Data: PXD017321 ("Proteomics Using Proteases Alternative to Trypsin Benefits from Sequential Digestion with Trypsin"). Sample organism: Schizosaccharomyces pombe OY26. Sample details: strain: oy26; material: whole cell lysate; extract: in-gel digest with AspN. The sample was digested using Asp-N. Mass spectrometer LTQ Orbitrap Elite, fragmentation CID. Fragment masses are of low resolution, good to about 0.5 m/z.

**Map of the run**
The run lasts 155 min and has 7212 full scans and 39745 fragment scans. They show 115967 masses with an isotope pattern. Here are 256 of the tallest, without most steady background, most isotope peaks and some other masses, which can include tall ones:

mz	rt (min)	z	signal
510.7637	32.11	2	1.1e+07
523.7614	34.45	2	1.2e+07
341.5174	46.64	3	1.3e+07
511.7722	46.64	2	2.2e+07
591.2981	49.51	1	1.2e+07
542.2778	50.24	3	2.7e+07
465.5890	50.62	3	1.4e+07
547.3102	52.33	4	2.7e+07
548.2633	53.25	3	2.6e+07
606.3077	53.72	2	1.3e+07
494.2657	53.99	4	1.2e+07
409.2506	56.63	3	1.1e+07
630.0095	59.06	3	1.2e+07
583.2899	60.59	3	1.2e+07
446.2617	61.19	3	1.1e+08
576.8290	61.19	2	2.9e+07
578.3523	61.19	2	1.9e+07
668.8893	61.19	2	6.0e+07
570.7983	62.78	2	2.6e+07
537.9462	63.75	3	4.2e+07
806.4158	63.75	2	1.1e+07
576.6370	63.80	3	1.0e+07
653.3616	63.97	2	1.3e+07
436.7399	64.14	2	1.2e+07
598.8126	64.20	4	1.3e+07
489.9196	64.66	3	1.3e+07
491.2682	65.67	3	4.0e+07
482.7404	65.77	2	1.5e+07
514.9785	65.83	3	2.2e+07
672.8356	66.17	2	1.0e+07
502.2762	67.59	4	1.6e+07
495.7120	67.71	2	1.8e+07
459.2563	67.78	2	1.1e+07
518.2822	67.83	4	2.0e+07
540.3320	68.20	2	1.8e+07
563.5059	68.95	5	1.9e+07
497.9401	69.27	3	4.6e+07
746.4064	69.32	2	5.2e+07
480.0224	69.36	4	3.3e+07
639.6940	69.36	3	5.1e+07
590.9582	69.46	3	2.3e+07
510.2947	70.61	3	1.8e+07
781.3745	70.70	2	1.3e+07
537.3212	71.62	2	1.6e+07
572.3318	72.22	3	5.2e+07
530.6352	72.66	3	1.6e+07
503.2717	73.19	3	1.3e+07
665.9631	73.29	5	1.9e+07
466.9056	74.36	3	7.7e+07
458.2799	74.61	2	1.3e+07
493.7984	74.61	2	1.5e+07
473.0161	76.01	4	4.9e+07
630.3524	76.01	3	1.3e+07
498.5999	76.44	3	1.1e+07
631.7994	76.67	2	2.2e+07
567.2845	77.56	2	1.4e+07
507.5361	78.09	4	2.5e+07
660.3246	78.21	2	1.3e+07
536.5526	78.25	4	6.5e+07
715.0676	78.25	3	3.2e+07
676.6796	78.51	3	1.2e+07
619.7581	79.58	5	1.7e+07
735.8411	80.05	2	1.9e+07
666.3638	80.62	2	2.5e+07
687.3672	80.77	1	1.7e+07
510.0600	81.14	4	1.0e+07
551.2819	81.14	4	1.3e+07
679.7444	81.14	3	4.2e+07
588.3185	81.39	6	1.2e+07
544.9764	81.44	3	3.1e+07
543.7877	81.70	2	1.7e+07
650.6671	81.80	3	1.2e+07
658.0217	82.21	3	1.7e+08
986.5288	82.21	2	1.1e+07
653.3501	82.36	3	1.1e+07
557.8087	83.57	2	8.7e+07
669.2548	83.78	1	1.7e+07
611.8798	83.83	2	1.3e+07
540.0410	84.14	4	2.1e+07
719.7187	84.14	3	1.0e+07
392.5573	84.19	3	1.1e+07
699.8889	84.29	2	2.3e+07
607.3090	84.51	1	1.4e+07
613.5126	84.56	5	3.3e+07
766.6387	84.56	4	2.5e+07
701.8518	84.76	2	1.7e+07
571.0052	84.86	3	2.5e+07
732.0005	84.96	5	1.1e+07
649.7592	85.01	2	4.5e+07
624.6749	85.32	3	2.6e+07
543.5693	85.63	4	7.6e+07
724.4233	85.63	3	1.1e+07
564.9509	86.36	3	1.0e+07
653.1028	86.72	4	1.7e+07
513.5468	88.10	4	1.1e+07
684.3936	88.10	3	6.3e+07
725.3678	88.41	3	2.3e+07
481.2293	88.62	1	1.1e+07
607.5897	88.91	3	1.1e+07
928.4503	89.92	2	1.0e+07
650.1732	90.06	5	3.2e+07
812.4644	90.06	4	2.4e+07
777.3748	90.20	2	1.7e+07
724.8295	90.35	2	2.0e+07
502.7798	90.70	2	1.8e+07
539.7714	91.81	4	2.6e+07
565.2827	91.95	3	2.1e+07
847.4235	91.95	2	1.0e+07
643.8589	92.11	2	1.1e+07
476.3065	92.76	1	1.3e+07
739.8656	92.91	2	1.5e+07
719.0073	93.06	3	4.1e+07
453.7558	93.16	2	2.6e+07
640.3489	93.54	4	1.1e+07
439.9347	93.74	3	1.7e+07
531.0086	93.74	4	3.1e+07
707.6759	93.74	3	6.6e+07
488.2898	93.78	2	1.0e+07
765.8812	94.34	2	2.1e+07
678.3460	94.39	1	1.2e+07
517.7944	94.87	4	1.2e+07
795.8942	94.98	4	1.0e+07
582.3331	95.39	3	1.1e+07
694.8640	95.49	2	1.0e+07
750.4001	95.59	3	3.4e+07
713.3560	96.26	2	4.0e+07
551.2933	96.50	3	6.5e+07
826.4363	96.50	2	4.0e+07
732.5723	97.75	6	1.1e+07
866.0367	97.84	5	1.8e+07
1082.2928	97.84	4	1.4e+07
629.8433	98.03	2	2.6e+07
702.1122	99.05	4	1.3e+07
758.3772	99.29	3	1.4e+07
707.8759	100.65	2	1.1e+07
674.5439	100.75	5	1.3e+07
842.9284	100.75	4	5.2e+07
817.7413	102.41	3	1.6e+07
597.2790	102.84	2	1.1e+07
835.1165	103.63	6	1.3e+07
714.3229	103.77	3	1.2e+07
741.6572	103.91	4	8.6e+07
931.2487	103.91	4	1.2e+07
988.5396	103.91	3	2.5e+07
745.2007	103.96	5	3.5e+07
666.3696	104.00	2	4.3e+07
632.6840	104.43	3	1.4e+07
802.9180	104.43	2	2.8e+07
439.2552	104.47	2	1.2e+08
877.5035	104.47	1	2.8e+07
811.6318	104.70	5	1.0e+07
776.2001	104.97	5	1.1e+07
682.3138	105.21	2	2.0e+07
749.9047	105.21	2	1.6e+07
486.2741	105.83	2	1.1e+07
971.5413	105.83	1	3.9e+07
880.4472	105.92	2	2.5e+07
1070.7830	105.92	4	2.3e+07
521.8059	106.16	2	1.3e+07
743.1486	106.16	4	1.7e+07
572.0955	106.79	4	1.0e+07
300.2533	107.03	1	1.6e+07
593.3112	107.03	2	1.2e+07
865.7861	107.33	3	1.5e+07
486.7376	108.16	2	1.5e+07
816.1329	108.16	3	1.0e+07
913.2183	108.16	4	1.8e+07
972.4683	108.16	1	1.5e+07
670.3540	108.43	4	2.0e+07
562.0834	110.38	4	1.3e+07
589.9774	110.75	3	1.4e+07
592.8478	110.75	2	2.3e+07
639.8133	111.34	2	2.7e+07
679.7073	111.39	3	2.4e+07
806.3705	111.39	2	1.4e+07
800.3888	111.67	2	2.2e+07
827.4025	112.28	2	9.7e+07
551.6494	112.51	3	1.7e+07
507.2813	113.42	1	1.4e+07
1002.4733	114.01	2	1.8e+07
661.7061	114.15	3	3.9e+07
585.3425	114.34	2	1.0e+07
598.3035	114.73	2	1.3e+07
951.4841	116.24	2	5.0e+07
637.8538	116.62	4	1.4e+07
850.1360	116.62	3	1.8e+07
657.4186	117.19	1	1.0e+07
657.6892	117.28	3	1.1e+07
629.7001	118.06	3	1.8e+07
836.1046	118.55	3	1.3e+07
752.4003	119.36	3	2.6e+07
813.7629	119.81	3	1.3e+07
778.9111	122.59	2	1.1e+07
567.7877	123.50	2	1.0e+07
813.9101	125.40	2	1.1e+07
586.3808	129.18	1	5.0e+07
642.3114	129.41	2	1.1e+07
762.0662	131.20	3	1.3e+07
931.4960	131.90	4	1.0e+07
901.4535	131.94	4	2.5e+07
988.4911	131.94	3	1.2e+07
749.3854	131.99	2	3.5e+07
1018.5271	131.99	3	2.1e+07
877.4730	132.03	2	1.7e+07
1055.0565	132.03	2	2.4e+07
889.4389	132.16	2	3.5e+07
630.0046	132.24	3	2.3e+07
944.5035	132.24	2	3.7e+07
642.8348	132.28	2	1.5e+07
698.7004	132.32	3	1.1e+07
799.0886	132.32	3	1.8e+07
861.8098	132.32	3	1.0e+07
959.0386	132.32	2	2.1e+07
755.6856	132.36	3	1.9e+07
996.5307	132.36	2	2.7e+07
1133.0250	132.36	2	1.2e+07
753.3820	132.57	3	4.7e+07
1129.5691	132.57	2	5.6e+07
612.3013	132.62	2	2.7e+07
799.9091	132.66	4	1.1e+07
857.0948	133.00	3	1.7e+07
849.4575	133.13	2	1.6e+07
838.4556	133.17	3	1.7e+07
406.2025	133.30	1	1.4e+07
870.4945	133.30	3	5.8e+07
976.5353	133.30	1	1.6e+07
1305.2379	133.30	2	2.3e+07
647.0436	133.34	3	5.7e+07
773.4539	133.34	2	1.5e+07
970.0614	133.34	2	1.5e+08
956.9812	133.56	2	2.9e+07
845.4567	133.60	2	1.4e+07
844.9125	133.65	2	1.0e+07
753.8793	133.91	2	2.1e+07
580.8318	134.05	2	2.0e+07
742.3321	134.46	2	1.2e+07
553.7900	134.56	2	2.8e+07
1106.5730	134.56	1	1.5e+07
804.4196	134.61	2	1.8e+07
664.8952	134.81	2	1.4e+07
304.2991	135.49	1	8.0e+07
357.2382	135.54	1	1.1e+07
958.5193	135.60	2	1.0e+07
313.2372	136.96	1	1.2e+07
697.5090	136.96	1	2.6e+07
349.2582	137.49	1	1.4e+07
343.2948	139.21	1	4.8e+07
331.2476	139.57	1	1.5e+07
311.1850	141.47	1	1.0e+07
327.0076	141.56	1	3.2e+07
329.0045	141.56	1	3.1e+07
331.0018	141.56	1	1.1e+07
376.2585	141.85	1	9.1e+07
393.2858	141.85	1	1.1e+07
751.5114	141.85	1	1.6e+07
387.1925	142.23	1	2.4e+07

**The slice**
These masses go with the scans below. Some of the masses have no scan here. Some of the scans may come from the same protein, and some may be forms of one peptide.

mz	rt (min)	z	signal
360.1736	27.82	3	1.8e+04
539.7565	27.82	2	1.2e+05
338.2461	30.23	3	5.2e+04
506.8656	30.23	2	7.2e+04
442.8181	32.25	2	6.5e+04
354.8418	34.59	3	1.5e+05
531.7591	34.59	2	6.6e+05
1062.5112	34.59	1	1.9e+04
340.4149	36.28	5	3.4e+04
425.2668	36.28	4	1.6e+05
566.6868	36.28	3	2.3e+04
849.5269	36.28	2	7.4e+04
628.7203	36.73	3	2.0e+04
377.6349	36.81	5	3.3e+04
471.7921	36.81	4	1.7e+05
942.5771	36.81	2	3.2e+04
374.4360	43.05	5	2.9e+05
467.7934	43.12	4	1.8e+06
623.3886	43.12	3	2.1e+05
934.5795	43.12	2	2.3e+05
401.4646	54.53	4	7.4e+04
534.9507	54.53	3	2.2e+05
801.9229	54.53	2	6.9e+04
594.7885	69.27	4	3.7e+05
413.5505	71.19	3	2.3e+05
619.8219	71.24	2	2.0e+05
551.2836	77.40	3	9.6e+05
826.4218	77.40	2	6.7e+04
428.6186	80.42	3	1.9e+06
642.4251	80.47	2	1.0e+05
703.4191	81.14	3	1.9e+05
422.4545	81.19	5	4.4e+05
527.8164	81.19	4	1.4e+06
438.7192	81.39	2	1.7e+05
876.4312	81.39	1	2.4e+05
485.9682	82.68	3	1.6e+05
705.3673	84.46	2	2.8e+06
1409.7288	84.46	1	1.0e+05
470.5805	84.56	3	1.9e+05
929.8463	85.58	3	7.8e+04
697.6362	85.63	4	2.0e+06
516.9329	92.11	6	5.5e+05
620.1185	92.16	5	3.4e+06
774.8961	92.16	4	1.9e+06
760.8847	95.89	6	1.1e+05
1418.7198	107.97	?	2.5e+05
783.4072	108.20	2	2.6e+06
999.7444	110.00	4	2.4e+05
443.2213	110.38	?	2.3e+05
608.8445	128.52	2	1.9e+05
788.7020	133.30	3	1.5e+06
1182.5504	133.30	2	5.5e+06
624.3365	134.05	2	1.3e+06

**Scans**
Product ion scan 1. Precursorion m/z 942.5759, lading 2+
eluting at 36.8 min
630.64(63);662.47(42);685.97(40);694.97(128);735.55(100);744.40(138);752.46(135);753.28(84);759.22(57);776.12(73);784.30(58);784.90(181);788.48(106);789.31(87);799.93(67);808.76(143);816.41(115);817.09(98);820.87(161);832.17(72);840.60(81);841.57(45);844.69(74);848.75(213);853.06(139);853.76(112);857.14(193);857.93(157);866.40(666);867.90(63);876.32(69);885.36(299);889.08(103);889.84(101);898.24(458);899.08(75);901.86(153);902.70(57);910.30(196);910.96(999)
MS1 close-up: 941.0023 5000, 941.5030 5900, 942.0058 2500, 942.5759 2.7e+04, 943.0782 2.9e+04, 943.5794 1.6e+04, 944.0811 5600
Ion assignments: 898.24 [b15(2+)]
First choice: DEPVKM[Oxidation]RKVKKLVKVA (highly likely, 90%)
Protein: Heat shock protein homolog pss1 (pss1, O59838)

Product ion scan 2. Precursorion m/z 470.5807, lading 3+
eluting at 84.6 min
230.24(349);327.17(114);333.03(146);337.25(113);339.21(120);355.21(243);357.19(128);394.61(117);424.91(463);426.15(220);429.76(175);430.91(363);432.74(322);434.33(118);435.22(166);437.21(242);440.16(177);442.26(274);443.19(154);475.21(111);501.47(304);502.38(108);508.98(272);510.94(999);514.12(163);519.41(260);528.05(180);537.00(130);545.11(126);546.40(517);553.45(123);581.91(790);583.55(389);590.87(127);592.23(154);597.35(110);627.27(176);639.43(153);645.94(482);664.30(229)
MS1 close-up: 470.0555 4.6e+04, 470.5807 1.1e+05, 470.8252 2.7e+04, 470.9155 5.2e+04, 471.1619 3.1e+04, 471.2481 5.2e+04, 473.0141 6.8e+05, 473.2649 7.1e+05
Ion assignments: 519.41 [y5]; 590.87 [y12(2+)]; 514.12 [b6]; 627.27 [b7]; 581.91 [b12(2+)]; 645.94 [b13(2+)]
First choice: DNAAAALTYGITKT (highly likely, 90%)
Protein: Heat shock protein homolog pss1 (pss1, O59838)

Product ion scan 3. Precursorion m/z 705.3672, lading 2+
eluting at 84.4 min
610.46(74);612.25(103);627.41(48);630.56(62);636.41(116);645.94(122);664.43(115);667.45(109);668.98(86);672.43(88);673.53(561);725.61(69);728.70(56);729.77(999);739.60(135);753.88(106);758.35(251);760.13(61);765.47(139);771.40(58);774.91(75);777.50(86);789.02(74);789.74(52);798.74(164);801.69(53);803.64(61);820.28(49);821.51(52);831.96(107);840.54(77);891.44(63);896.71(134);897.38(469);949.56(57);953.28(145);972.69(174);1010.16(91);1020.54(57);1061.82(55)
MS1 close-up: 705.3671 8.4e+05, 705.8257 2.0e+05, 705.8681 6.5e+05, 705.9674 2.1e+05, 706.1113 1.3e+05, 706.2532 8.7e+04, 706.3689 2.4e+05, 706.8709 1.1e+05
Ion assignments: 896.71 [y8]; 627.41 [b7]; 891.44 [b9]; 645.94 [b13(2+)]; 664.43 [y6-H2O]; 765.47 [y7-H2O]; 949.56 [y9-H2O]; 1020.54 [y10-H2O]
First choice: DNAAAALTYGITKT (highly likely, 90%)
Protein: Heat shock protein homolog pss1 (pss1, O59838)

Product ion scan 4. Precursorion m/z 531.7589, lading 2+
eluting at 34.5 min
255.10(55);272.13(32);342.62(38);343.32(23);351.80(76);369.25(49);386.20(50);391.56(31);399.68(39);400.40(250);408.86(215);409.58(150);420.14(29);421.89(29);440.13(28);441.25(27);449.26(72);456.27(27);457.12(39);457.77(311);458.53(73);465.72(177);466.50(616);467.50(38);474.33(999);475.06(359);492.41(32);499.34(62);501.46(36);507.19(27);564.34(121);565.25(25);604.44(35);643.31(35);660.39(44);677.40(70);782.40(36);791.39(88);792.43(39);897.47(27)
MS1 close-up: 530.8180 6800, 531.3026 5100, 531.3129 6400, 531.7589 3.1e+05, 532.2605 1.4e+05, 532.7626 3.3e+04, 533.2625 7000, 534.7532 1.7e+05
Ion assignments: 420.14 [y3]; 507.19 [y4]; 564.34 [y5]; 677.40 [y6]; 791.39 [y7]; 474.33 [y8(2+)]; 272.13 [b2]; 386.20 [b3]; 499.34 [b4]; 643.31 [b6]; 400.40 [b7(2+)]; 660.39 [y6-NH3]; 255.10 [b2-NH3]; 369.25 [b3-NH3]; 782.40 [b7-NH3]; 565.25 [y5+i]; 792.43 [y7+i]
First choice: DRNLGSRNM (almost certain, 99%)
Protein: Heat shock protein homolog pss1 (pss1, O59838)

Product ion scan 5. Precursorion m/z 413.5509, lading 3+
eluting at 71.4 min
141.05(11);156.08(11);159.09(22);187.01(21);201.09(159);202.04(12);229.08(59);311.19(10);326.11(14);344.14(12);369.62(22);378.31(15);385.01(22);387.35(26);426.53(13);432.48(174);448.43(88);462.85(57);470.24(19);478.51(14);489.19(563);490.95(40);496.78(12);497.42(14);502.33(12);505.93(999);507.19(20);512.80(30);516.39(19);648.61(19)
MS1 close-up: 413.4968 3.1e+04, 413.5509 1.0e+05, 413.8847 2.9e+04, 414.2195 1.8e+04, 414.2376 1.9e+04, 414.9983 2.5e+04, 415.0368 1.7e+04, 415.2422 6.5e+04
Ion assignments: 448.43 [y8(2+)]; 505.93 [y9(2+)]; 229.08 [b2]; 489.19 [b9(2+)]; 201.09 [a2]
First choice: DIDASSFIKRS (almost certain, 99%)
Protein: Heat shock protein homolog pss1 (pss1, O59838)

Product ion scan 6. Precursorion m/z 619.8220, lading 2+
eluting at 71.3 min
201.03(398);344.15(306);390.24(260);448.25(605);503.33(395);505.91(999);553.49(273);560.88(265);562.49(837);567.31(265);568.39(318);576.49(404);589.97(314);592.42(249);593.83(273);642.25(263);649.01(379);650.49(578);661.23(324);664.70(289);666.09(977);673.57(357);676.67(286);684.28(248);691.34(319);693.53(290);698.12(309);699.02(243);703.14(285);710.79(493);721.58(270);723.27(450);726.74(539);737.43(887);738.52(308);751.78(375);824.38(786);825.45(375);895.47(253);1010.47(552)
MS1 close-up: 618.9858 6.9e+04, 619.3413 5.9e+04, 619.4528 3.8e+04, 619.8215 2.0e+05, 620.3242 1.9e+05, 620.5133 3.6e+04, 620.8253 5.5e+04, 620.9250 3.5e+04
Ion assignments: 390.24 [y3]; 503.33 [y4]; 650.49 [y5]; 737.43 [y6]; 824.38 [y7]; 895.47 [y8]; 448.25 [y8(2+)]; 1010.47 [y9]; 505.91 [y9(2+)]; 562.49 [y10(2+)]; 344.15 [b3]; 567.31 [b10(2+)]; 553.49 [y10-H2O(2+)]; 201.03 [a2]; 738.52 [y6+i]; 825.45 [y7+i]
First choice: DIDASSFIKRS (almost certain, 99%)
Protein: Heat shock protein homolog pss1 (pss1, O59838)

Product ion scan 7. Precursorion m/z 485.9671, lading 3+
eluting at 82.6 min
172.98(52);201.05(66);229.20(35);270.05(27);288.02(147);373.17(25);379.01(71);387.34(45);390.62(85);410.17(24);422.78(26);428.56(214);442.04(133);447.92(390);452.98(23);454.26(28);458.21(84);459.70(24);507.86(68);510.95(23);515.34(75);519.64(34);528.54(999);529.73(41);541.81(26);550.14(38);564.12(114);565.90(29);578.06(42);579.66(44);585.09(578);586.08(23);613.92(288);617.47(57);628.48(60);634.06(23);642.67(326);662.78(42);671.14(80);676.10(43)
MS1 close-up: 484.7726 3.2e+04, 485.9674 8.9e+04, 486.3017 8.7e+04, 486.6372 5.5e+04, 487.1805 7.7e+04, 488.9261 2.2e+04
Ion assignments: 387.34 [y3]; 515.34 [y4]; 628.48 [y5]; 428.56 [y7(2+)]; 528.54 [y9(2+)]; 642.67 [y11(2+)]; 671.14 [y12(2+)]; 447.92 [y12(3+)]; 172.98 [b2]; 288.02 [b3 or y2]; 390.62 [y10(3+) or b11(3+)]; 585.09 [y10(2+) or b11(2+)]
First choice: DGDLSIVKIKVRL (almost certain, 99%)
Protein: Heat shock protein homolog pss1 (pss1, O59838)

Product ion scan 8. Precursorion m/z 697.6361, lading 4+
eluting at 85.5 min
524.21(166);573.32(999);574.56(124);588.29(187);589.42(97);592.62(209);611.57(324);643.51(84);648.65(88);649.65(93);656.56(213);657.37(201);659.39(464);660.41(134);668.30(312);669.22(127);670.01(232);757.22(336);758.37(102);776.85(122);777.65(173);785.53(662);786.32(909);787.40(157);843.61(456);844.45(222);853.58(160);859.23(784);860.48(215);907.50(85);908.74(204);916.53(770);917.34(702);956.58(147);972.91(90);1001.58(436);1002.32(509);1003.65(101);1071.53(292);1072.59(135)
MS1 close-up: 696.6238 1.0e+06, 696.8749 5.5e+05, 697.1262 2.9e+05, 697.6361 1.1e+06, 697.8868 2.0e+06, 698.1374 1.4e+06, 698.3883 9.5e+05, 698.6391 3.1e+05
Ion assignments: 592.62 [y11(2+)]; 656.56 [y12(2+)]; 757.22 [y14(2+)]; 785.53 [y15(2+)]; 524.21 [y15(3+)]; 859.23 [y16(2+)]; 573.32 [y16(3+)]; 916.53 [y17(2+)]; 972.91 [y18(2+)]; 1001.58 [y19(2+)]; 668.30 [y19(3+)]; 588.29 [b5]; 786.32 [b7]; 843.61 [b8]; 956.58 [b9]; 1071.53 [b10]; 853.58 [b16(2+) or y8-NH3]; 589.42 [b5+i]; 787.40 [b7+i]; 844.45 [b8+i]; 1072.59 [b10+i]
First choice: [Acetyl]-SSRTNVVGIDFGNSKTVIAVARNRAI (highly likely, 90%)
Protein: Heat shock protein homolog pss1 (pss1, O59838)

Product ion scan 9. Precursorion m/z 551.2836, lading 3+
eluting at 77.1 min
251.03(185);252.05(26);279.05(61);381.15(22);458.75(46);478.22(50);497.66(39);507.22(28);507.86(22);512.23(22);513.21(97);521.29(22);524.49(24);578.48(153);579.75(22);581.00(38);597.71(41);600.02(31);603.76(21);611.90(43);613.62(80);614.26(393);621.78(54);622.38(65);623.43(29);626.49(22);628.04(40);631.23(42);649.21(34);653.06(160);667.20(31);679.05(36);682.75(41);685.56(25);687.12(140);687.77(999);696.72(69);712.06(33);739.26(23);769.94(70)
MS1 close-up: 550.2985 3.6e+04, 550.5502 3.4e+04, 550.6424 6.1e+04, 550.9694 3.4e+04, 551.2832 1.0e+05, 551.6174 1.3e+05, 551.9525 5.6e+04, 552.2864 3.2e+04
Ion assignments: 578.48 [y9(2+)]; 614.26 [y10(2+)]; 687.77 [y11(2+)]; 513.21 [y12(3+)]; 279.05 [b2]; 251.03 [a2]
First choice: DYFAAEFKEKYKI (highly likely, 90%)
Protein: Heat shock protein homolog pss1 (pss1, O59838)

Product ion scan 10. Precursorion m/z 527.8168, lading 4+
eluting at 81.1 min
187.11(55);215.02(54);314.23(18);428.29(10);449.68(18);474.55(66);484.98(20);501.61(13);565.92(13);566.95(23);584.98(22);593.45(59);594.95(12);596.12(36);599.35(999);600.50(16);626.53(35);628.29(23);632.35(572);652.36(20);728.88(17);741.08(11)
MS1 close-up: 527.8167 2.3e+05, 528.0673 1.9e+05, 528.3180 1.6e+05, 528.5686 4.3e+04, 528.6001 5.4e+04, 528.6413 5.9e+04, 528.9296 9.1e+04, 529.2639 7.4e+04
Ion assignments: 628.29 [y5]; 484.98 [y8(2+)]; 584.98 [y10(2+)]; 566.95 [y15(3+)]; 599.35 [y16(3+)]; 632.35 [y17(3+)]; 215.02 [b2]; 187.11 [a2]
First choice: DVVPNKDGDLSIVKIKVRL (highly likely, 90%)
Protein: Heat shock protein homolog pss1 (pss1, O59838)

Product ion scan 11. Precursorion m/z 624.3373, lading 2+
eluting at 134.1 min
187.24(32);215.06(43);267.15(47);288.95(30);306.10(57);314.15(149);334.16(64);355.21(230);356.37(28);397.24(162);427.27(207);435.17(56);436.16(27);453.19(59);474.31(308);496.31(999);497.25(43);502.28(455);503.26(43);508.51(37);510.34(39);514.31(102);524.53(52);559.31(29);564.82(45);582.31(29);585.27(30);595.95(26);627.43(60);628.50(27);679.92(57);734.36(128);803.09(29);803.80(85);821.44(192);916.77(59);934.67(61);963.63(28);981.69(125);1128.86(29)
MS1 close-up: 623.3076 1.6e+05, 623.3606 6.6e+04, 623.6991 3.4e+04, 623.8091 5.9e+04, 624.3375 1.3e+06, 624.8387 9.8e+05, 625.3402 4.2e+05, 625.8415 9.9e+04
Ion assignments: 267.15 [y2]; 453.19 [y3]; 734.36 [y6]; 821.44 [y7]; 934.67 [y8]; 215.06 [b2]; 314.15 [b3]; 427.27 [b4]; 514.31 [b5]; 627.43 [b6]; 981.69 [b9]; 435.17 [y3-H2O]; 496.31 [b5-H2O]; 963.63 [b9-H2O]; 187.24 [a2]; 497.25 [b5-H2O+i]; 628.50 [b6+i]
First choice: DVVISIPAWFT (almost certain, 99%)
Protein: Heat shock protein homolog pss1 (pss1, O59838)

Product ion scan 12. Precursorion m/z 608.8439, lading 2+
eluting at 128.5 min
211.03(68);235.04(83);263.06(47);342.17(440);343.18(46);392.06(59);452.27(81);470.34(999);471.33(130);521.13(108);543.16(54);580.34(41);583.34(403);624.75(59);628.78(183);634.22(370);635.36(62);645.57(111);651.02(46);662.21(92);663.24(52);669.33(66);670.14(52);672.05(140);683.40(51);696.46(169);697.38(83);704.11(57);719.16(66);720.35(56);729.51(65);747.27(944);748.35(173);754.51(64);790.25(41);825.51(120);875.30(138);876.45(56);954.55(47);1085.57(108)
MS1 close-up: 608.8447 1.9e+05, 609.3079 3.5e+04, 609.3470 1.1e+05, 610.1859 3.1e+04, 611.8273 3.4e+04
Ion assignments: 342.17 [y3]; 470.34 [y4]; 583.34 [y5]; 696.46 [y6]; 825.51 [y7]; 954.55 [y8]; 263.06 [b2]; 392.06 [b3]; 521.13 [b4]; 634.22 [b5]; 747.27 [b6]; 875.30 [b7]; 1085.57 [b9]; 452.27 [y4-H2O]; 235.04 [a2]; 471.33 [y4+i]; 635.36 [b5+i]; 697.38 [y6+i]; 748.35 [b6+i]; 876.45 [b7+i]
First choice: DFEELIKPLL (almost certain, 99%)
Protein: Heat shock protein homolog pss1 (pss1, O59838)

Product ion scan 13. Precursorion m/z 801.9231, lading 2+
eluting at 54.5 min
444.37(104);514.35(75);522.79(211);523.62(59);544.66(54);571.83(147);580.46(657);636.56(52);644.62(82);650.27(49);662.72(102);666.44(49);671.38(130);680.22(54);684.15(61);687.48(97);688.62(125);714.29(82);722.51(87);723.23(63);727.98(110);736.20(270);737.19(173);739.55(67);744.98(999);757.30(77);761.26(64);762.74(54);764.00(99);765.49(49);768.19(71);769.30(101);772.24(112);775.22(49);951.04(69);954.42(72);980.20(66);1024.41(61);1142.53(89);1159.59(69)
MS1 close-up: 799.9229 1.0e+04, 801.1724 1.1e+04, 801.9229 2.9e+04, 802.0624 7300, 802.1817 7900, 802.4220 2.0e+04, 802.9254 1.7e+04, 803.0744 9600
Ion assignments: 444.37 [y4]; 666.44 [y12(2+)]; 522.79 [b9(2+)]; 1159.59 [b10]; 580.46 [b10(2+)]; 644.62 [b11(2+)]; 1142.53 [b10-NH3]
First choice: DRNLGSRNMDKALI (highly likely, 90%)
Protein: Heat shock protein homolog pss1 (pss1, O59838)

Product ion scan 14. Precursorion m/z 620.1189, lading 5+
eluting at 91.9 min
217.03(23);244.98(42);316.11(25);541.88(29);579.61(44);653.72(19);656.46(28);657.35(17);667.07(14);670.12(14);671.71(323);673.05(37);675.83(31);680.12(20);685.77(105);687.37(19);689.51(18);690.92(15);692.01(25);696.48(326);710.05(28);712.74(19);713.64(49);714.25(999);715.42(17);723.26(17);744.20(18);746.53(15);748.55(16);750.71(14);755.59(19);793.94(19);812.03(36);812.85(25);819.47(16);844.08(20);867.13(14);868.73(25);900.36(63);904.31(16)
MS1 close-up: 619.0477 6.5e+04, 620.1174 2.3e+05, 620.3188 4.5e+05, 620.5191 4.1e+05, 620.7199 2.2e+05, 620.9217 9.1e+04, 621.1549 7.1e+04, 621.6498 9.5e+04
Ion assignments: 812.03 [y13(2+)]; 541.88 [y13(3+)]; 868.73 [y14(2+)]; 579.61 [y14(3+)]; 656.46 [y16(3+)]; 685.77 [y17(3+)]; 244.98 [b2]; 316.11 [b3]; 217.03 [a2]
First choice: DEAVARGC[Carbamidomethyl]ALSC[Carbamidomethyl]AILSPVFRVREFHVH (highly likely, 90%)
Protein: Heat shock protein homolog pss1 (pss1, O59838)

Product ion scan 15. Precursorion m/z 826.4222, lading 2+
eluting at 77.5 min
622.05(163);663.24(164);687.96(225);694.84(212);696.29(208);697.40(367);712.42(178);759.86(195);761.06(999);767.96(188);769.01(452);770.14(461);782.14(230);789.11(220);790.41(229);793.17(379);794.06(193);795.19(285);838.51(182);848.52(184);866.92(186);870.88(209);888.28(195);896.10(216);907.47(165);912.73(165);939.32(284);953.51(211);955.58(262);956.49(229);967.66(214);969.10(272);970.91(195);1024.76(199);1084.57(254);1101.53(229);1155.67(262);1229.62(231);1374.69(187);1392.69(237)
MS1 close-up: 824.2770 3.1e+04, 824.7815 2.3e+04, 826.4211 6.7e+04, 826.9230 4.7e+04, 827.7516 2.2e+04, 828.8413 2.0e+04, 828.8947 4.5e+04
Ion assignments: 955.58 [y7]; 1084.57 [y8]; 1155.67 [y9]; 769.01 [y12(2+)]; 697.40 [b6]; 1101.53 [b9]; 1229.62 [b10]; 1392.69 [b11]; 761.06 [b12(2+)]; 1374.69 [b11-H2O]
First choice: DYFAAEFKEKYKI (almost certain, 99%)
Protein: Heat shock protein homolog pss1 (pss1, O59838)

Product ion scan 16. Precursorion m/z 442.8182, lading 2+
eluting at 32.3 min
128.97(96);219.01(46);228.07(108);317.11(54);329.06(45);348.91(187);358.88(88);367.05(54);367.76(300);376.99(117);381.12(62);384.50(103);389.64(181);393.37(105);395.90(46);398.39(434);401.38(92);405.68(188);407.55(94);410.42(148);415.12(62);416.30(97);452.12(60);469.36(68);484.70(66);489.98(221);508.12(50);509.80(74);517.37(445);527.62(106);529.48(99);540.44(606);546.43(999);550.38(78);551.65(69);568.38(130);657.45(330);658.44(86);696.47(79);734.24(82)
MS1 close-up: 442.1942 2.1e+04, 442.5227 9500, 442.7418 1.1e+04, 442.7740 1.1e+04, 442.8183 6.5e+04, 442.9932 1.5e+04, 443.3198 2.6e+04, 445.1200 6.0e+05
Ion assignments: 317.11 [y3]; 416.30 [y4]; 529.48 [y5]; 657.45 [y6]; 393.37 [y7(2+)]; 228.07 [b2]; 469.36 [b4]; 568.38 [b5]; 696.47 [b6]; 348.91 [b6(2+)]; 398.39 [b7(2+)]; 550.38 [b5-H2O]; 540.44 [a5]; 658.44 [y6+i]
First choice: VKKLVKVA (almost certain, 99%)
Protein: Heat shock protein homolog pss1 (pss1, O59838)

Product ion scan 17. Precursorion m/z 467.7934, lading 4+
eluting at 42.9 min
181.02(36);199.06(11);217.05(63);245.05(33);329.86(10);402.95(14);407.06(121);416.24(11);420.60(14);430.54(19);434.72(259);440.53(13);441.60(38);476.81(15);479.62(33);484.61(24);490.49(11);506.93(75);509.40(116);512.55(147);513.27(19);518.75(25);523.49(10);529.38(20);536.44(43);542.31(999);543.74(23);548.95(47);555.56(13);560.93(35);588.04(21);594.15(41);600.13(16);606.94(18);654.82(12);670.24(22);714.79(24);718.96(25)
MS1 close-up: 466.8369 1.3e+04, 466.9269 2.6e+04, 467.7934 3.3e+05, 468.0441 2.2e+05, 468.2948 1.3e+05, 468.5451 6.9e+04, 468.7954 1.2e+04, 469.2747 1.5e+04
Ion assignments: 529.38 [y5]; 506.93 [y9(2+)]; 714.79 [y12(2+)]; 245.05 [b2]; 217.05 [a2]; 542.31 [b9(2+) or y14(3+)]
First choice: DEPVKMRKVKKLVKVA (almost certain, 99%)
Protein: Heat shock protein homolog pss1 (pss1, O59838)

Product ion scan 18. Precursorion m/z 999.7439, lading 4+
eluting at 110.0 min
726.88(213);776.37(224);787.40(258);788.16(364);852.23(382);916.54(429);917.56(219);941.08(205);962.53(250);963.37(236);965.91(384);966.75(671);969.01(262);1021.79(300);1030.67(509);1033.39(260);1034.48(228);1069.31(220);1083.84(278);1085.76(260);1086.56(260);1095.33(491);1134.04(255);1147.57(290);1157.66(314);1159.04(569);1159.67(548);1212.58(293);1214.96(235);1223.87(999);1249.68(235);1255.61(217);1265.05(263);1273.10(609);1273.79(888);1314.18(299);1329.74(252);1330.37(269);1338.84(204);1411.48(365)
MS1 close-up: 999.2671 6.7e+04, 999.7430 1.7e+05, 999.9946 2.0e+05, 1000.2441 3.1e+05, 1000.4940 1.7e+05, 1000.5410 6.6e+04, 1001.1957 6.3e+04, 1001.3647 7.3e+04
Ion assignments: 787.40 [y14(2+)]; 916.54 [y16(2+)]; 965.91 [y17(2+)]; 1030.67 [y18(2+)]; 1159.04 [y20(2+)]; 1223.87 [y21(2+)]; 1273.10 [y22(2+)]; 1329.74 [y23(2+)]; 1411.48 [y24(2+)]; 1338.84 [b12]; 969.01 [b17(2+)]; 1033.39 [b18(2+)]; 1212.58 [b21(2+)]; 1086.56 [b10-H2O]; 1157.66 [b11-H2O]; 1147.57 [y10 or b20(2+)]
First choice: DLHGILVVEQAYIVEEQEVEEPVETSPEEEAEKKT (highly likely, 90%)
Protein: Heat shock protein homolog pss1 (pss1, O59838)

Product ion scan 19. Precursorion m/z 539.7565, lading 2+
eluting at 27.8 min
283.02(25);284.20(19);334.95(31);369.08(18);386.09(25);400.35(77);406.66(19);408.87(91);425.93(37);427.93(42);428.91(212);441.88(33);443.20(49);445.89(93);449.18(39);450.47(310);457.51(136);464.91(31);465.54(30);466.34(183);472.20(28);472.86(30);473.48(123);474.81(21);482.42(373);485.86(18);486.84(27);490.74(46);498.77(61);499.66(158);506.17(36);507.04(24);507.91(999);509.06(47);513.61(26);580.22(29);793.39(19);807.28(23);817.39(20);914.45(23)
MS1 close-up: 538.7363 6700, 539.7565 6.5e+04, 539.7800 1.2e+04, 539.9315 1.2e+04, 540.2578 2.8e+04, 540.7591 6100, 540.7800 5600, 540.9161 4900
Against scan 4, the neutral mass is about 16.00 Da heavier. Recurring here: that scan's b3. Moved by the same mass, divided by the ion's charge: scan 4's y5 to 580.22, y7 to 807.28, y8(2+) to 482.42.
Ion assignments: 580.22 [y5]; 807.28 [y7]; 482.42 [y8(2+)]; 386.09 [b3]; 457.51 [b8(2+)]; 506.17 [y4-NH3]; 473.48 [y8-H2O(2+)]; 369.08 [b3-NH3]
First choice: DRNLGSRNM[Oxidation] (almost certain, 99%)
Protein: Heat shock protein homolog pss1 (pss1, O59838)

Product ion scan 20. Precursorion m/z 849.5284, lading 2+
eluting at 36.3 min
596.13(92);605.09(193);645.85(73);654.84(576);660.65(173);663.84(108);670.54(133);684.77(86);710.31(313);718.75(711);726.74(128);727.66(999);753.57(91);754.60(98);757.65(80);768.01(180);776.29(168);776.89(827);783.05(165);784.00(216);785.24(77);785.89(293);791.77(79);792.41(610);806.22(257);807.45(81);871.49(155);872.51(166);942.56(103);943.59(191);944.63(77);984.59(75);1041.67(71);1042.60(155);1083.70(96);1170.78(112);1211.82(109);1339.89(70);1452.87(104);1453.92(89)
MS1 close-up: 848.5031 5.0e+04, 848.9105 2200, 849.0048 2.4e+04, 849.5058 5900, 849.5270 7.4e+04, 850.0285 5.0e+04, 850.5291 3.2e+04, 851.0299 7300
Ion assignments: 727.66 [y12(2+)]; 792.41 [y13(2+)]; 984.59 [b8]; 1083.70 [b9]; 1211.82 [b10]; 1452.87 [b12]; 776.89 [b13(2+)]
First choice: DEPVKMRKVKKLVK (almost certain, 99%)
Protein: Heat shock protein homolog pss1 (pss1, O59838)

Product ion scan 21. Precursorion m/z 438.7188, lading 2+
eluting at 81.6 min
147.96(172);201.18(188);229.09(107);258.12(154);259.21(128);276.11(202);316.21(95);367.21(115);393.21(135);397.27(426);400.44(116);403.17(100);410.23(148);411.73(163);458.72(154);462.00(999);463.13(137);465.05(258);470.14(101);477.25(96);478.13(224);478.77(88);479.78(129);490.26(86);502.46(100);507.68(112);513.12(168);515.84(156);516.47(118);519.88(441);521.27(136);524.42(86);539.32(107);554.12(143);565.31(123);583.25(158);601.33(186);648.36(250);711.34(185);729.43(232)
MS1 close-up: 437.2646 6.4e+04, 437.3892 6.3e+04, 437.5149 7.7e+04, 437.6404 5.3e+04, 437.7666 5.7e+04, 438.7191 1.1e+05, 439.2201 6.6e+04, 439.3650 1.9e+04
Ion assignments: 147.96 [y1]; 276.11 [y2]; 462.00 [y4]; 648.36 [y6]; 229.09 [b2]; 316.21 [b3]; 601.33 [b6]; 729.43 [b7]; 258.12 [y2-H2O]; 397.27 [b4-H2O]; 583.25 [b6-H2O]; 711.34 [b7-H2O]; 201.18 [a2]; 463.13 [y4+i]
First choice: DLSVSVQE (almost certain, 99%)
Protein: Heat shock protein homolog pss1 (pss1, O59838)

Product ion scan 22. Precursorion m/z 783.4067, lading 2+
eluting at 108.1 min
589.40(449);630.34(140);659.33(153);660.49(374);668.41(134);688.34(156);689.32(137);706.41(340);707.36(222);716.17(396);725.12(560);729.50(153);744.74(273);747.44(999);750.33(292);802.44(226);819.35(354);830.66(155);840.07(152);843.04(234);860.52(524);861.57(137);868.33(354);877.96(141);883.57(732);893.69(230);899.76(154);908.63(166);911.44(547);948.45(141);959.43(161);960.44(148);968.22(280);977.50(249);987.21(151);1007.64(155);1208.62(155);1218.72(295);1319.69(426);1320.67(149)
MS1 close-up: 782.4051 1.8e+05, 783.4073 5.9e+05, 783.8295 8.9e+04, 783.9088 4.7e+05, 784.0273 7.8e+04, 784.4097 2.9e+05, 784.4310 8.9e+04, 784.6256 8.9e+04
Ion assignments: 589.40 [y5]; 660.49 [y6]; 747.44 [y7]; 860.52 [y8]; 1007.64 [y9]; 1208.62 [y11]; 706.41 [b6]; 819.35 [b7]; 977.50 [b9]; 1218.72 [b11]; 1319.69 [b12]; 725.12 [b13(2+)]; 688.34 [b6-H2O]; 802.44 [b7-NH3]; 959.43 [b9-H2O]; 861.57 [y8+i]
First choice: DIESNFISAKLTEV (almost certain, 99%)
Protein: Heat shock protein homolog pss1 (pss1, O59838)

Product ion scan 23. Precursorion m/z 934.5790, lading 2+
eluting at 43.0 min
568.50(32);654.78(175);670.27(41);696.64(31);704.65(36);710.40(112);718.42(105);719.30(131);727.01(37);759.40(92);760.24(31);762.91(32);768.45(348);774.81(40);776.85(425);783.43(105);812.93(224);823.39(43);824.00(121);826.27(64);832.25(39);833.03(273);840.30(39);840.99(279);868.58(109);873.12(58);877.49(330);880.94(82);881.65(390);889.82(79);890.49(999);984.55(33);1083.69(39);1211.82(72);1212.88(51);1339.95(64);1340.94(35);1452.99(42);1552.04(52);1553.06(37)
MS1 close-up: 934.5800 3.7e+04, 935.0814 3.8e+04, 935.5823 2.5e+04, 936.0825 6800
Compared with scan 20, the neutral mass is about 170.10 Da heavier. Shared peaks include that scan's b8, b9, b10, b12 and b13(2+). Moved by the same mass, divided by the ion's charge: scan 20's y12(2+) to 812.93 (y14(2+) here), y13(2+) to 877.49 (y15(2+) here).
Ion assignments: 812.93 [y14(2+)]; 877.49 [y15(2+)]; 984.55 [b8]; 1083.69 [b9]; 1211.82 [b10]; 1339.95 [b11]; 1452.99 [b12]; 1552.04 [b13]; 776.85 [b13(2+)]; 840.99 [b14(2+)]; 890.49 [b15(2+)]; 1212.88 [b10+i]; 1340.94 [b11+i]; 1553.06 [b13+i]
First choice: DEPVKMRKVKKLVKVA (almost certain, 99%)
Protein: Heat shock protein homolog pss1 (pss1, O59838)

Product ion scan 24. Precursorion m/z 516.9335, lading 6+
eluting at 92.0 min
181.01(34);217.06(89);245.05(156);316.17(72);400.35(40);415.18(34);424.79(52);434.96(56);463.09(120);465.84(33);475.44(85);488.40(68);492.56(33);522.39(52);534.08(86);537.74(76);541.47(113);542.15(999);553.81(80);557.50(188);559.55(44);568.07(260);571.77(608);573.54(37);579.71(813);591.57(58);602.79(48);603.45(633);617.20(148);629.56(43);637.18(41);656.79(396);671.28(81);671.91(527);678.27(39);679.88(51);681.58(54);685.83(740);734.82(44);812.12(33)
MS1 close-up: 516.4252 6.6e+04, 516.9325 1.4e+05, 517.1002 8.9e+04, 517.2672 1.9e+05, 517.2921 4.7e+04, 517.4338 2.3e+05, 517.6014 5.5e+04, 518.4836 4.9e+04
The same neutral mass as scan 14, in a different charge state and at about the same time. Recurring here: that scan's b2, b3, y13(2+), y14(3+), y16(3+) and y17(3+).
Ion assignments: 812.12 [y13(2+)]; 579.71 [y14(3+)]; 603.45 [y15(3+)]; 656.79 [y16(3+)]; 685.83 [y17(3+)]; 245.05 [b2]; 316.17 [b3]; 415.18 [b4]; 465.84 [b9(2+)]; 217.06 [a2]; 671.28 [a7]
First choice: DEAVARGC[Carbamidomethyl]ALSC[Carbamidomethyl]AILSPVFRVREFHVH (highly likely, 90%)
Protein: Heat shock protein homolog pss1 (pss1, O59838)

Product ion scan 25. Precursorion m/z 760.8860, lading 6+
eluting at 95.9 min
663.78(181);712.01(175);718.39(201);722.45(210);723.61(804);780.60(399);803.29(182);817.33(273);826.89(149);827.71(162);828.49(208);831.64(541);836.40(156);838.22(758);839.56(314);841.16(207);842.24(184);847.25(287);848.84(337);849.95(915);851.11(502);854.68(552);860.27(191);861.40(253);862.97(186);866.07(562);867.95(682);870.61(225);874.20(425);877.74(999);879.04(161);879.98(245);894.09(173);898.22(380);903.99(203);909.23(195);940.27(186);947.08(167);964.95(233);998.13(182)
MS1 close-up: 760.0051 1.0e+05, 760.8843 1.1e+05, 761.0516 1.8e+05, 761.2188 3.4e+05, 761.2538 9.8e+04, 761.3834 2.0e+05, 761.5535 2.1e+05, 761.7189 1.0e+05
Ion assignments: 780.60 [b14(2+)]; 838.22 [b15(2+)]; 940.27 [b17(2+)]
First choice: DLPEPESPRRVAIVDFGHSNYSVSIVEFSRGQFHIKSTVC[Carbamidomethyl] (about even, 60%)
Protein: Heat shock protein homolog pss1 (pss1, O59838), if the peptide is right

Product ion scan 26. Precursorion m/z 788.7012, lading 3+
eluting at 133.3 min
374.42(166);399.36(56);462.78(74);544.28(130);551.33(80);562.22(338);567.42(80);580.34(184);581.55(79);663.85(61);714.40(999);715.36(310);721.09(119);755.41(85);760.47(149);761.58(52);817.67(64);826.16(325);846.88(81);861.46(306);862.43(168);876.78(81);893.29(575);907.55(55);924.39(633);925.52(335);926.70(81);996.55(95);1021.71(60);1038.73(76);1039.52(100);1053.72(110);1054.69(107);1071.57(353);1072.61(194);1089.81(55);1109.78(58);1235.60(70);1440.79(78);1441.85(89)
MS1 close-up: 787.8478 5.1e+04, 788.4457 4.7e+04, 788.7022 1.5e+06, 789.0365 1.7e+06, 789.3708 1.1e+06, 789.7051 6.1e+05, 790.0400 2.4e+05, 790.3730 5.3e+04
Ion assignments: 374.42 [y3]; 714.40 [y6]; 924.39 [y8]; 1053.72 [y9]; 580.34 [b5]; 1038.73 [b9]; 1440.79 [b12]; 721.09 [b12(2+)]; 826.16 [b14(2+)]; 907.55 [y8-NH3]; 399.36 [b4-H2O]; 562.22 [b5-H2O]; 760.47 [b13-H2O(2+)]; 715.36 [y6+i]; 925.52 [y8+i]
First choice: DVTTYPITFSWEPIPENPEE (highly likely, 90%)
Protein: Heat shock protein homolog pss1 (pss1, O59838)

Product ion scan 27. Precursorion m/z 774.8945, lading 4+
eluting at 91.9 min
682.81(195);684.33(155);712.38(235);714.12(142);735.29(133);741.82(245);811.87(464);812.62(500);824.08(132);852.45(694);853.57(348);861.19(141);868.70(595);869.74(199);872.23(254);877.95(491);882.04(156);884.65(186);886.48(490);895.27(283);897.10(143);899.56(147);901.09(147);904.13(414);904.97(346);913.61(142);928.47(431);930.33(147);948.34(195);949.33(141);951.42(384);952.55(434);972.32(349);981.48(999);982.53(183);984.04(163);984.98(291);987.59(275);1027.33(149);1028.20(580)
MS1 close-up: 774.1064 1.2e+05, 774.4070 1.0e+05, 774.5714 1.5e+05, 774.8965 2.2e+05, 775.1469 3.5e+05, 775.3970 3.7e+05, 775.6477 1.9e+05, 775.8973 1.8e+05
Ion assignments: 811.87 [y13(2+)]; 868.70 [y14(2+)]; 904.13 [y15(2+)]; 984.04 [y16(2+)]; 930.33 [b9]; 886.48 [b17(2+)]; 981.48 [b26(3+)]
First choice: DEAVARGC[Carbamidomethyl]ALSC[Carbamidomethyl]AILSPVFRVREFHVH (almost certain, 99%)
Protein: Heat shock protein homolog pss1 (pss1, O59838)

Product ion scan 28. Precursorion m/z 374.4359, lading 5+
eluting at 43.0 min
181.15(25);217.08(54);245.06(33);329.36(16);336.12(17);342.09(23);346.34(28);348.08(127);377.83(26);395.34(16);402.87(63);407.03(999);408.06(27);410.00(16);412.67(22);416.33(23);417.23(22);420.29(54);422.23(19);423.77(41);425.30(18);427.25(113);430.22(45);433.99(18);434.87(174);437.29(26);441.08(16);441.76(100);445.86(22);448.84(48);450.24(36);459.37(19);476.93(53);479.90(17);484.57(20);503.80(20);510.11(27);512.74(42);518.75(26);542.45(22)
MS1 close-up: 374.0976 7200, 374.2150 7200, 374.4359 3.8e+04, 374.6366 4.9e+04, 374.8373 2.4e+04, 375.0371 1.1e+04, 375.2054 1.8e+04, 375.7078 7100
Ion assignments: 416.33 [y4]; 245.06 [b2]; 342.09 [b3]; 217.08 [a2]
First choice: DEPVKMRKVKKLVKVA (highly likely, 90%)
Protein: Heat shock protein homolog pss1 (pss1, O59838)

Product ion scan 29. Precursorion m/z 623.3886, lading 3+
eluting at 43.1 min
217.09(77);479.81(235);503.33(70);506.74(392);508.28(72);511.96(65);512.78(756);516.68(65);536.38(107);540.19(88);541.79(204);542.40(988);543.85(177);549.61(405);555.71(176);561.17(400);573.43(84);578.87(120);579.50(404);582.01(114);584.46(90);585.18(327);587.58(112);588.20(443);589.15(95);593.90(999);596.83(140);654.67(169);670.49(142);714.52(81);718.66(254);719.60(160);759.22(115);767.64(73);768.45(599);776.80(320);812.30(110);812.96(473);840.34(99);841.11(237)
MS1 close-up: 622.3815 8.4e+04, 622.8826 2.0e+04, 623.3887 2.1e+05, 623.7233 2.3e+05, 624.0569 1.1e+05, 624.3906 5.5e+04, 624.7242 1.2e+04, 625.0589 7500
Ion assignments: 506.74 [y9(2+)]; 714.52 [y12(2+)]; 812.96 [y14(2+)]; 670.49 [b11(2+)]; 776.80 [b13(2+)]; 840.34 [b14(2+)]; 593.90 [b15(3+)]; 217.09 [a2]; 542.40 [b9(2+) or y14(3+)]; 585.18 [y10(2+) or y15(3+)]
First choice: DEPVKMRKVKKLVKVA (almost certain, 99%)
Protein: Heat shock protein homolog pss1 (pss1, O59838)

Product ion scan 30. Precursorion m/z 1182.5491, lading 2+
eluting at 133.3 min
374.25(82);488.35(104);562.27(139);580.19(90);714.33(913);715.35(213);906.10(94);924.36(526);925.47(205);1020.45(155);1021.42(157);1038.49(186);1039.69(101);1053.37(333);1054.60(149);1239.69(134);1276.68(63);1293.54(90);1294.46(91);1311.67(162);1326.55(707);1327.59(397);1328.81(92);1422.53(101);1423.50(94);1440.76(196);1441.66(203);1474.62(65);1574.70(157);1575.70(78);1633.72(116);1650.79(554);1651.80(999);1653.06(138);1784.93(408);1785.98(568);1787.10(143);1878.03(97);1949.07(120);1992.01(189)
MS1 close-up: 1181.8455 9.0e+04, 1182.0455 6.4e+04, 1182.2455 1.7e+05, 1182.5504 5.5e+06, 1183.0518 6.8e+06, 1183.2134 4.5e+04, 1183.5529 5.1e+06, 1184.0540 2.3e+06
Same neutral mass as scan 26, in a different charge state and at about the same time. Shared peaks include scan 26's b5, b9, b12, y3, y6, y8 and y9.
Ion assignments: 374.25 [y3]; 488.35 [y4]; 714.33 [y6]; 924.36 [y8]; 1053.37 [y9]; 1239.69 [y10]; 1326.55 [y11]; 1574.70 [y13]; 1784.93 [y15]; 580.19 [b5]; 1038.49 [b9]; 1311.67 [b11]; 1440.76 [b12]; 1650.79 [b14]; 562.27 [b5-H2O]; 1020.45 [b9-H2O]; 1293.54 [b11-H2O]; 1422.53 [b12-H2O]; 715.35 [y6+i]; 925.47 [y8+i]; 1294.46 [b11-H2O+i]; 1327.59 [y11+i]; 1423.50 [b12-H2O+i]; 1441.66 [b12+i]; 1575.70 [y13+i]
First choice: DVTTYPITFSWEPIPENPEE (highly likely, 90%)
Protein: Heat shock protein homolog pss1 (pss1, O59838)

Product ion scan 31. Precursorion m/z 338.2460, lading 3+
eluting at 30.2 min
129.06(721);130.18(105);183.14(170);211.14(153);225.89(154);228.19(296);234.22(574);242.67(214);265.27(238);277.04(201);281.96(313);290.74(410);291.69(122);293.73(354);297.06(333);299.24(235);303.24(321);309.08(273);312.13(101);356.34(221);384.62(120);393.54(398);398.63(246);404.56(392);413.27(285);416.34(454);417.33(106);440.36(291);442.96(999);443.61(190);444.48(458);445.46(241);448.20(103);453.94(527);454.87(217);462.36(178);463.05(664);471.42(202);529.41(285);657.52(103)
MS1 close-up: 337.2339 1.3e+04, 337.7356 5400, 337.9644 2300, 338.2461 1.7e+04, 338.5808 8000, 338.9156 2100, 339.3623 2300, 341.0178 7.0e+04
Compared with scan 16, this peptide measures about 128.09 Da heavier. Recurring here: scan 16's y4, y5, y6 and y7(2+). Moved by the same mass, divided by the ion's charge: that scan's b2 to 356.34 (b3 here), b6(2+) to 413.27 (b7(2+) here), b7(2+) to 462.36 (b8(2+) here).
Ion assignments: 416.34 [y4]; 529.41 [y5]; 265.27 [y5(2+)]; 657.52 [y6]; 393.54 [y7(2+)]; 442.96 [y8(2+)]; 228.19 [b2]; 356.34 [b3]; 242.67 [b4(2+)]; 413.27 [b7(2+)]; 462.36 [b8(2+)]; 211.14 [b2-NH3]; 299.24 [b5(2+) or y3-H2O]; 417.33 [y4+i]
First choice: KVKKLVKVA (almost certain, 99%)
Protein: Heat shock protein homolog pss1 (pss1, O59838)

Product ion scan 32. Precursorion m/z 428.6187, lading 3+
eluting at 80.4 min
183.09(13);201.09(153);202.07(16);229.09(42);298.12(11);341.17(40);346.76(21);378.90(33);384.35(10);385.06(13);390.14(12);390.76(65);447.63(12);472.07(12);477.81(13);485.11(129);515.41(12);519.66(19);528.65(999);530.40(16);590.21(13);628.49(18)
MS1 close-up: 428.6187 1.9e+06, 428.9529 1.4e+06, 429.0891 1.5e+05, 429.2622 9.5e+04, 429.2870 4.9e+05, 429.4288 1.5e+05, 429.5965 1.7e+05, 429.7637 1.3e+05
Ion assignments: 378.90 [y6(2+)]; 485.11 [y8(2+)]; 528.65 [y9(2+)]; 229.09 [b2]; 201.09 [a2]
First choice: DLSIVKIKVRL (almost certain, 99%)
Protein: Heat shock protein homolog pss1 (pss1, O59838)

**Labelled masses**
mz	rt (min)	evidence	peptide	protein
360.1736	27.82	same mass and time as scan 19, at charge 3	DRNLGSRNM[Oxidation]	pss1
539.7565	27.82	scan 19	DRNLGSRNM[Oxidation]	pss1
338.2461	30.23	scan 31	KVKKLVKVA	pss1
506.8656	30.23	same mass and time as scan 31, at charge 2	KVKKLVKVA	pss1
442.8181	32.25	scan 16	VKKLVKVA	pss1
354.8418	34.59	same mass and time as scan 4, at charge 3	DRNLGSRNM	pss1
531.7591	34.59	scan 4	DRNLGSRNM	pss1
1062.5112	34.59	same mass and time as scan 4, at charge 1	DRNLGSRNM	pss1
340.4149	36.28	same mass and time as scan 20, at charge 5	DEPVKMRKVKKLVK	pss1
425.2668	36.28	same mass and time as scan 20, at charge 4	DEPVKMRKVKKLVK	pss1
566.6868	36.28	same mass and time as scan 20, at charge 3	DEPVKMRKVKKLVK	pss1
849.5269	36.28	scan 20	DEPVKMRKVKKLVK	pss1
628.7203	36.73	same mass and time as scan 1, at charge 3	DEPVKM[Oxidation]RKVKKLVKVA	pss1
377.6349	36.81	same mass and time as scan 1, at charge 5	DEPVKM[Oxidation]RKVKKLVKVA	pss1
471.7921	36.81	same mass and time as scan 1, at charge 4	DEPVKM[Oxidation]RKVKKLVKVA	pss1
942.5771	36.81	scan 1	DEPVKM[Oxidation]RKVKKLVKVA	pss1
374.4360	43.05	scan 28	DEPVKMRKVKKLVKVA	pss1
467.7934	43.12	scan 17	DEPVKMRKVKKLVKVA	pss1
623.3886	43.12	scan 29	DEPVKMRKVKKLVKVA	pss1
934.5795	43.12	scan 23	DEPVKMRKVKKLVKVA	pss1
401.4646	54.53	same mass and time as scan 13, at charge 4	DRNLGSRNMDKALI	pss1
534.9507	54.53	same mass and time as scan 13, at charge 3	DRNLGSRNMDKALI	pss1
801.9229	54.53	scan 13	DRNLGSRNMDKALI	pss1
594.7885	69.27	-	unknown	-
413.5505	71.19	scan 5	DIDASSFIKRS	pss1
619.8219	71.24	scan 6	DIDASSFIKRS	pss1
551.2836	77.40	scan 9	DYFAAEFKEKYKI	pss1
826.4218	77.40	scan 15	DYFAAEFKEKYKI	pss1
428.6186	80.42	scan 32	DLSIVKIKVRL	pss1
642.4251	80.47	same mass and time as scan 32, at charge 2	DLSIVKIKVRL	pss1
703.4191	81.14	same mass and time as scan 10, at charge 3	DVVPNKDGDLSIVKIKVRL	pss1
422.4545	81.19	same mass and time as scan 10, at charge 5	DVVPNKDGDLSIVKIKVRL	pss1
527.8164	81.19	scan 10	DVVPNKDGDLSIVKIKVRL	pss1
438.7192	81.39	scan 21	DLSVSVQE	pss1
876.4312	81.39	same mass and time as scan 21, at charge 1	DLSVSVQE	pss1
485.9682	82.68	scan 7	DGDLSIVKIKVRL	pss1
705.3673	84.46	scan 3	DNAAAALTYGITKT	pss1
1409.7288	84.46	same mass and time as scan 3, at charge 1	DNAAAALTYGITKT	pss1
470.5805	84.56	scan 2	DNAAAALTYGITKT	pss1
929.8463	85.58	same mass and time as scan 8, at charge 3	[Acetyl]-SSRTNVVGIDFGNSKTVIAVARNRAI	pss1
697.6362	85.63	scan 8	[Acetyl]-SSRTNVVGIDFGNSKTVIAVARNRAI	pss1
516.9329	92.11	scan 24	DEAVARGC[Carbamidomethyl]ALSC[Carbamidomethyl]AILSPVFRVREFHVH	pss1
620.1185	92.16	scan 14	DEAVARGC[Carbamidomethyl]ALSC[Carbamidomethyl]AILSPVFRVREFHVH	pss1
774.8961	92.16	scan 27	DEAVARGC[Carbamidomethyl]ALSC[Carbamidomethyl]AILSPVFRVREFHVH	pss1
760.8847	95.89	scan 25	DLPEPESPRRVAIVDFGHSNYSVSIVEFSRGQFHIKSTVC[Carbamidomethyl] (uncertain)	pss1, if the peptide is right
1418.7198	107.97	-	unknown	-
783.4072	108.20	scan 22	DIESNFISAKLTEV	pss1
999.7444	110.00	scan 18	DLHGILVVEQAYIVEEQEVEEPVETSPEEEAEKKT	pss1
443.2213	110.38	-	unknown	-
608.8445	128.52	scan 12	DFEELIKPLL	pss1
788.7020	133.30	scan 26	DVTTYPITFSWEPIPENPEE	pss1
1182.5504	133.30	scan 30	DVTTYPITFSWEPIPENPEE	pss1
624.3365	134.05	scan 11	DVVISIPAWFT	pss1

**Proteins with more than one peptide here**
- Scans 1, 2, 3, 4, 5, 6, 7, 8, 9, 10, 11, 12, 13, 14, 15, 16, 17, 18, 19, 20, 21, 22, 23, 24, 26, 27, 28, 29, 30, 31 and 32: 20 peptides of Heat shock protein homolog pss1 (pss1, O59838). These scans cover residues 2-27, 86-99, 143-153, 177-190, 231-257, 296-316, 371-417 and 471-548 of its 720 residues. Scan 25 may belong here too.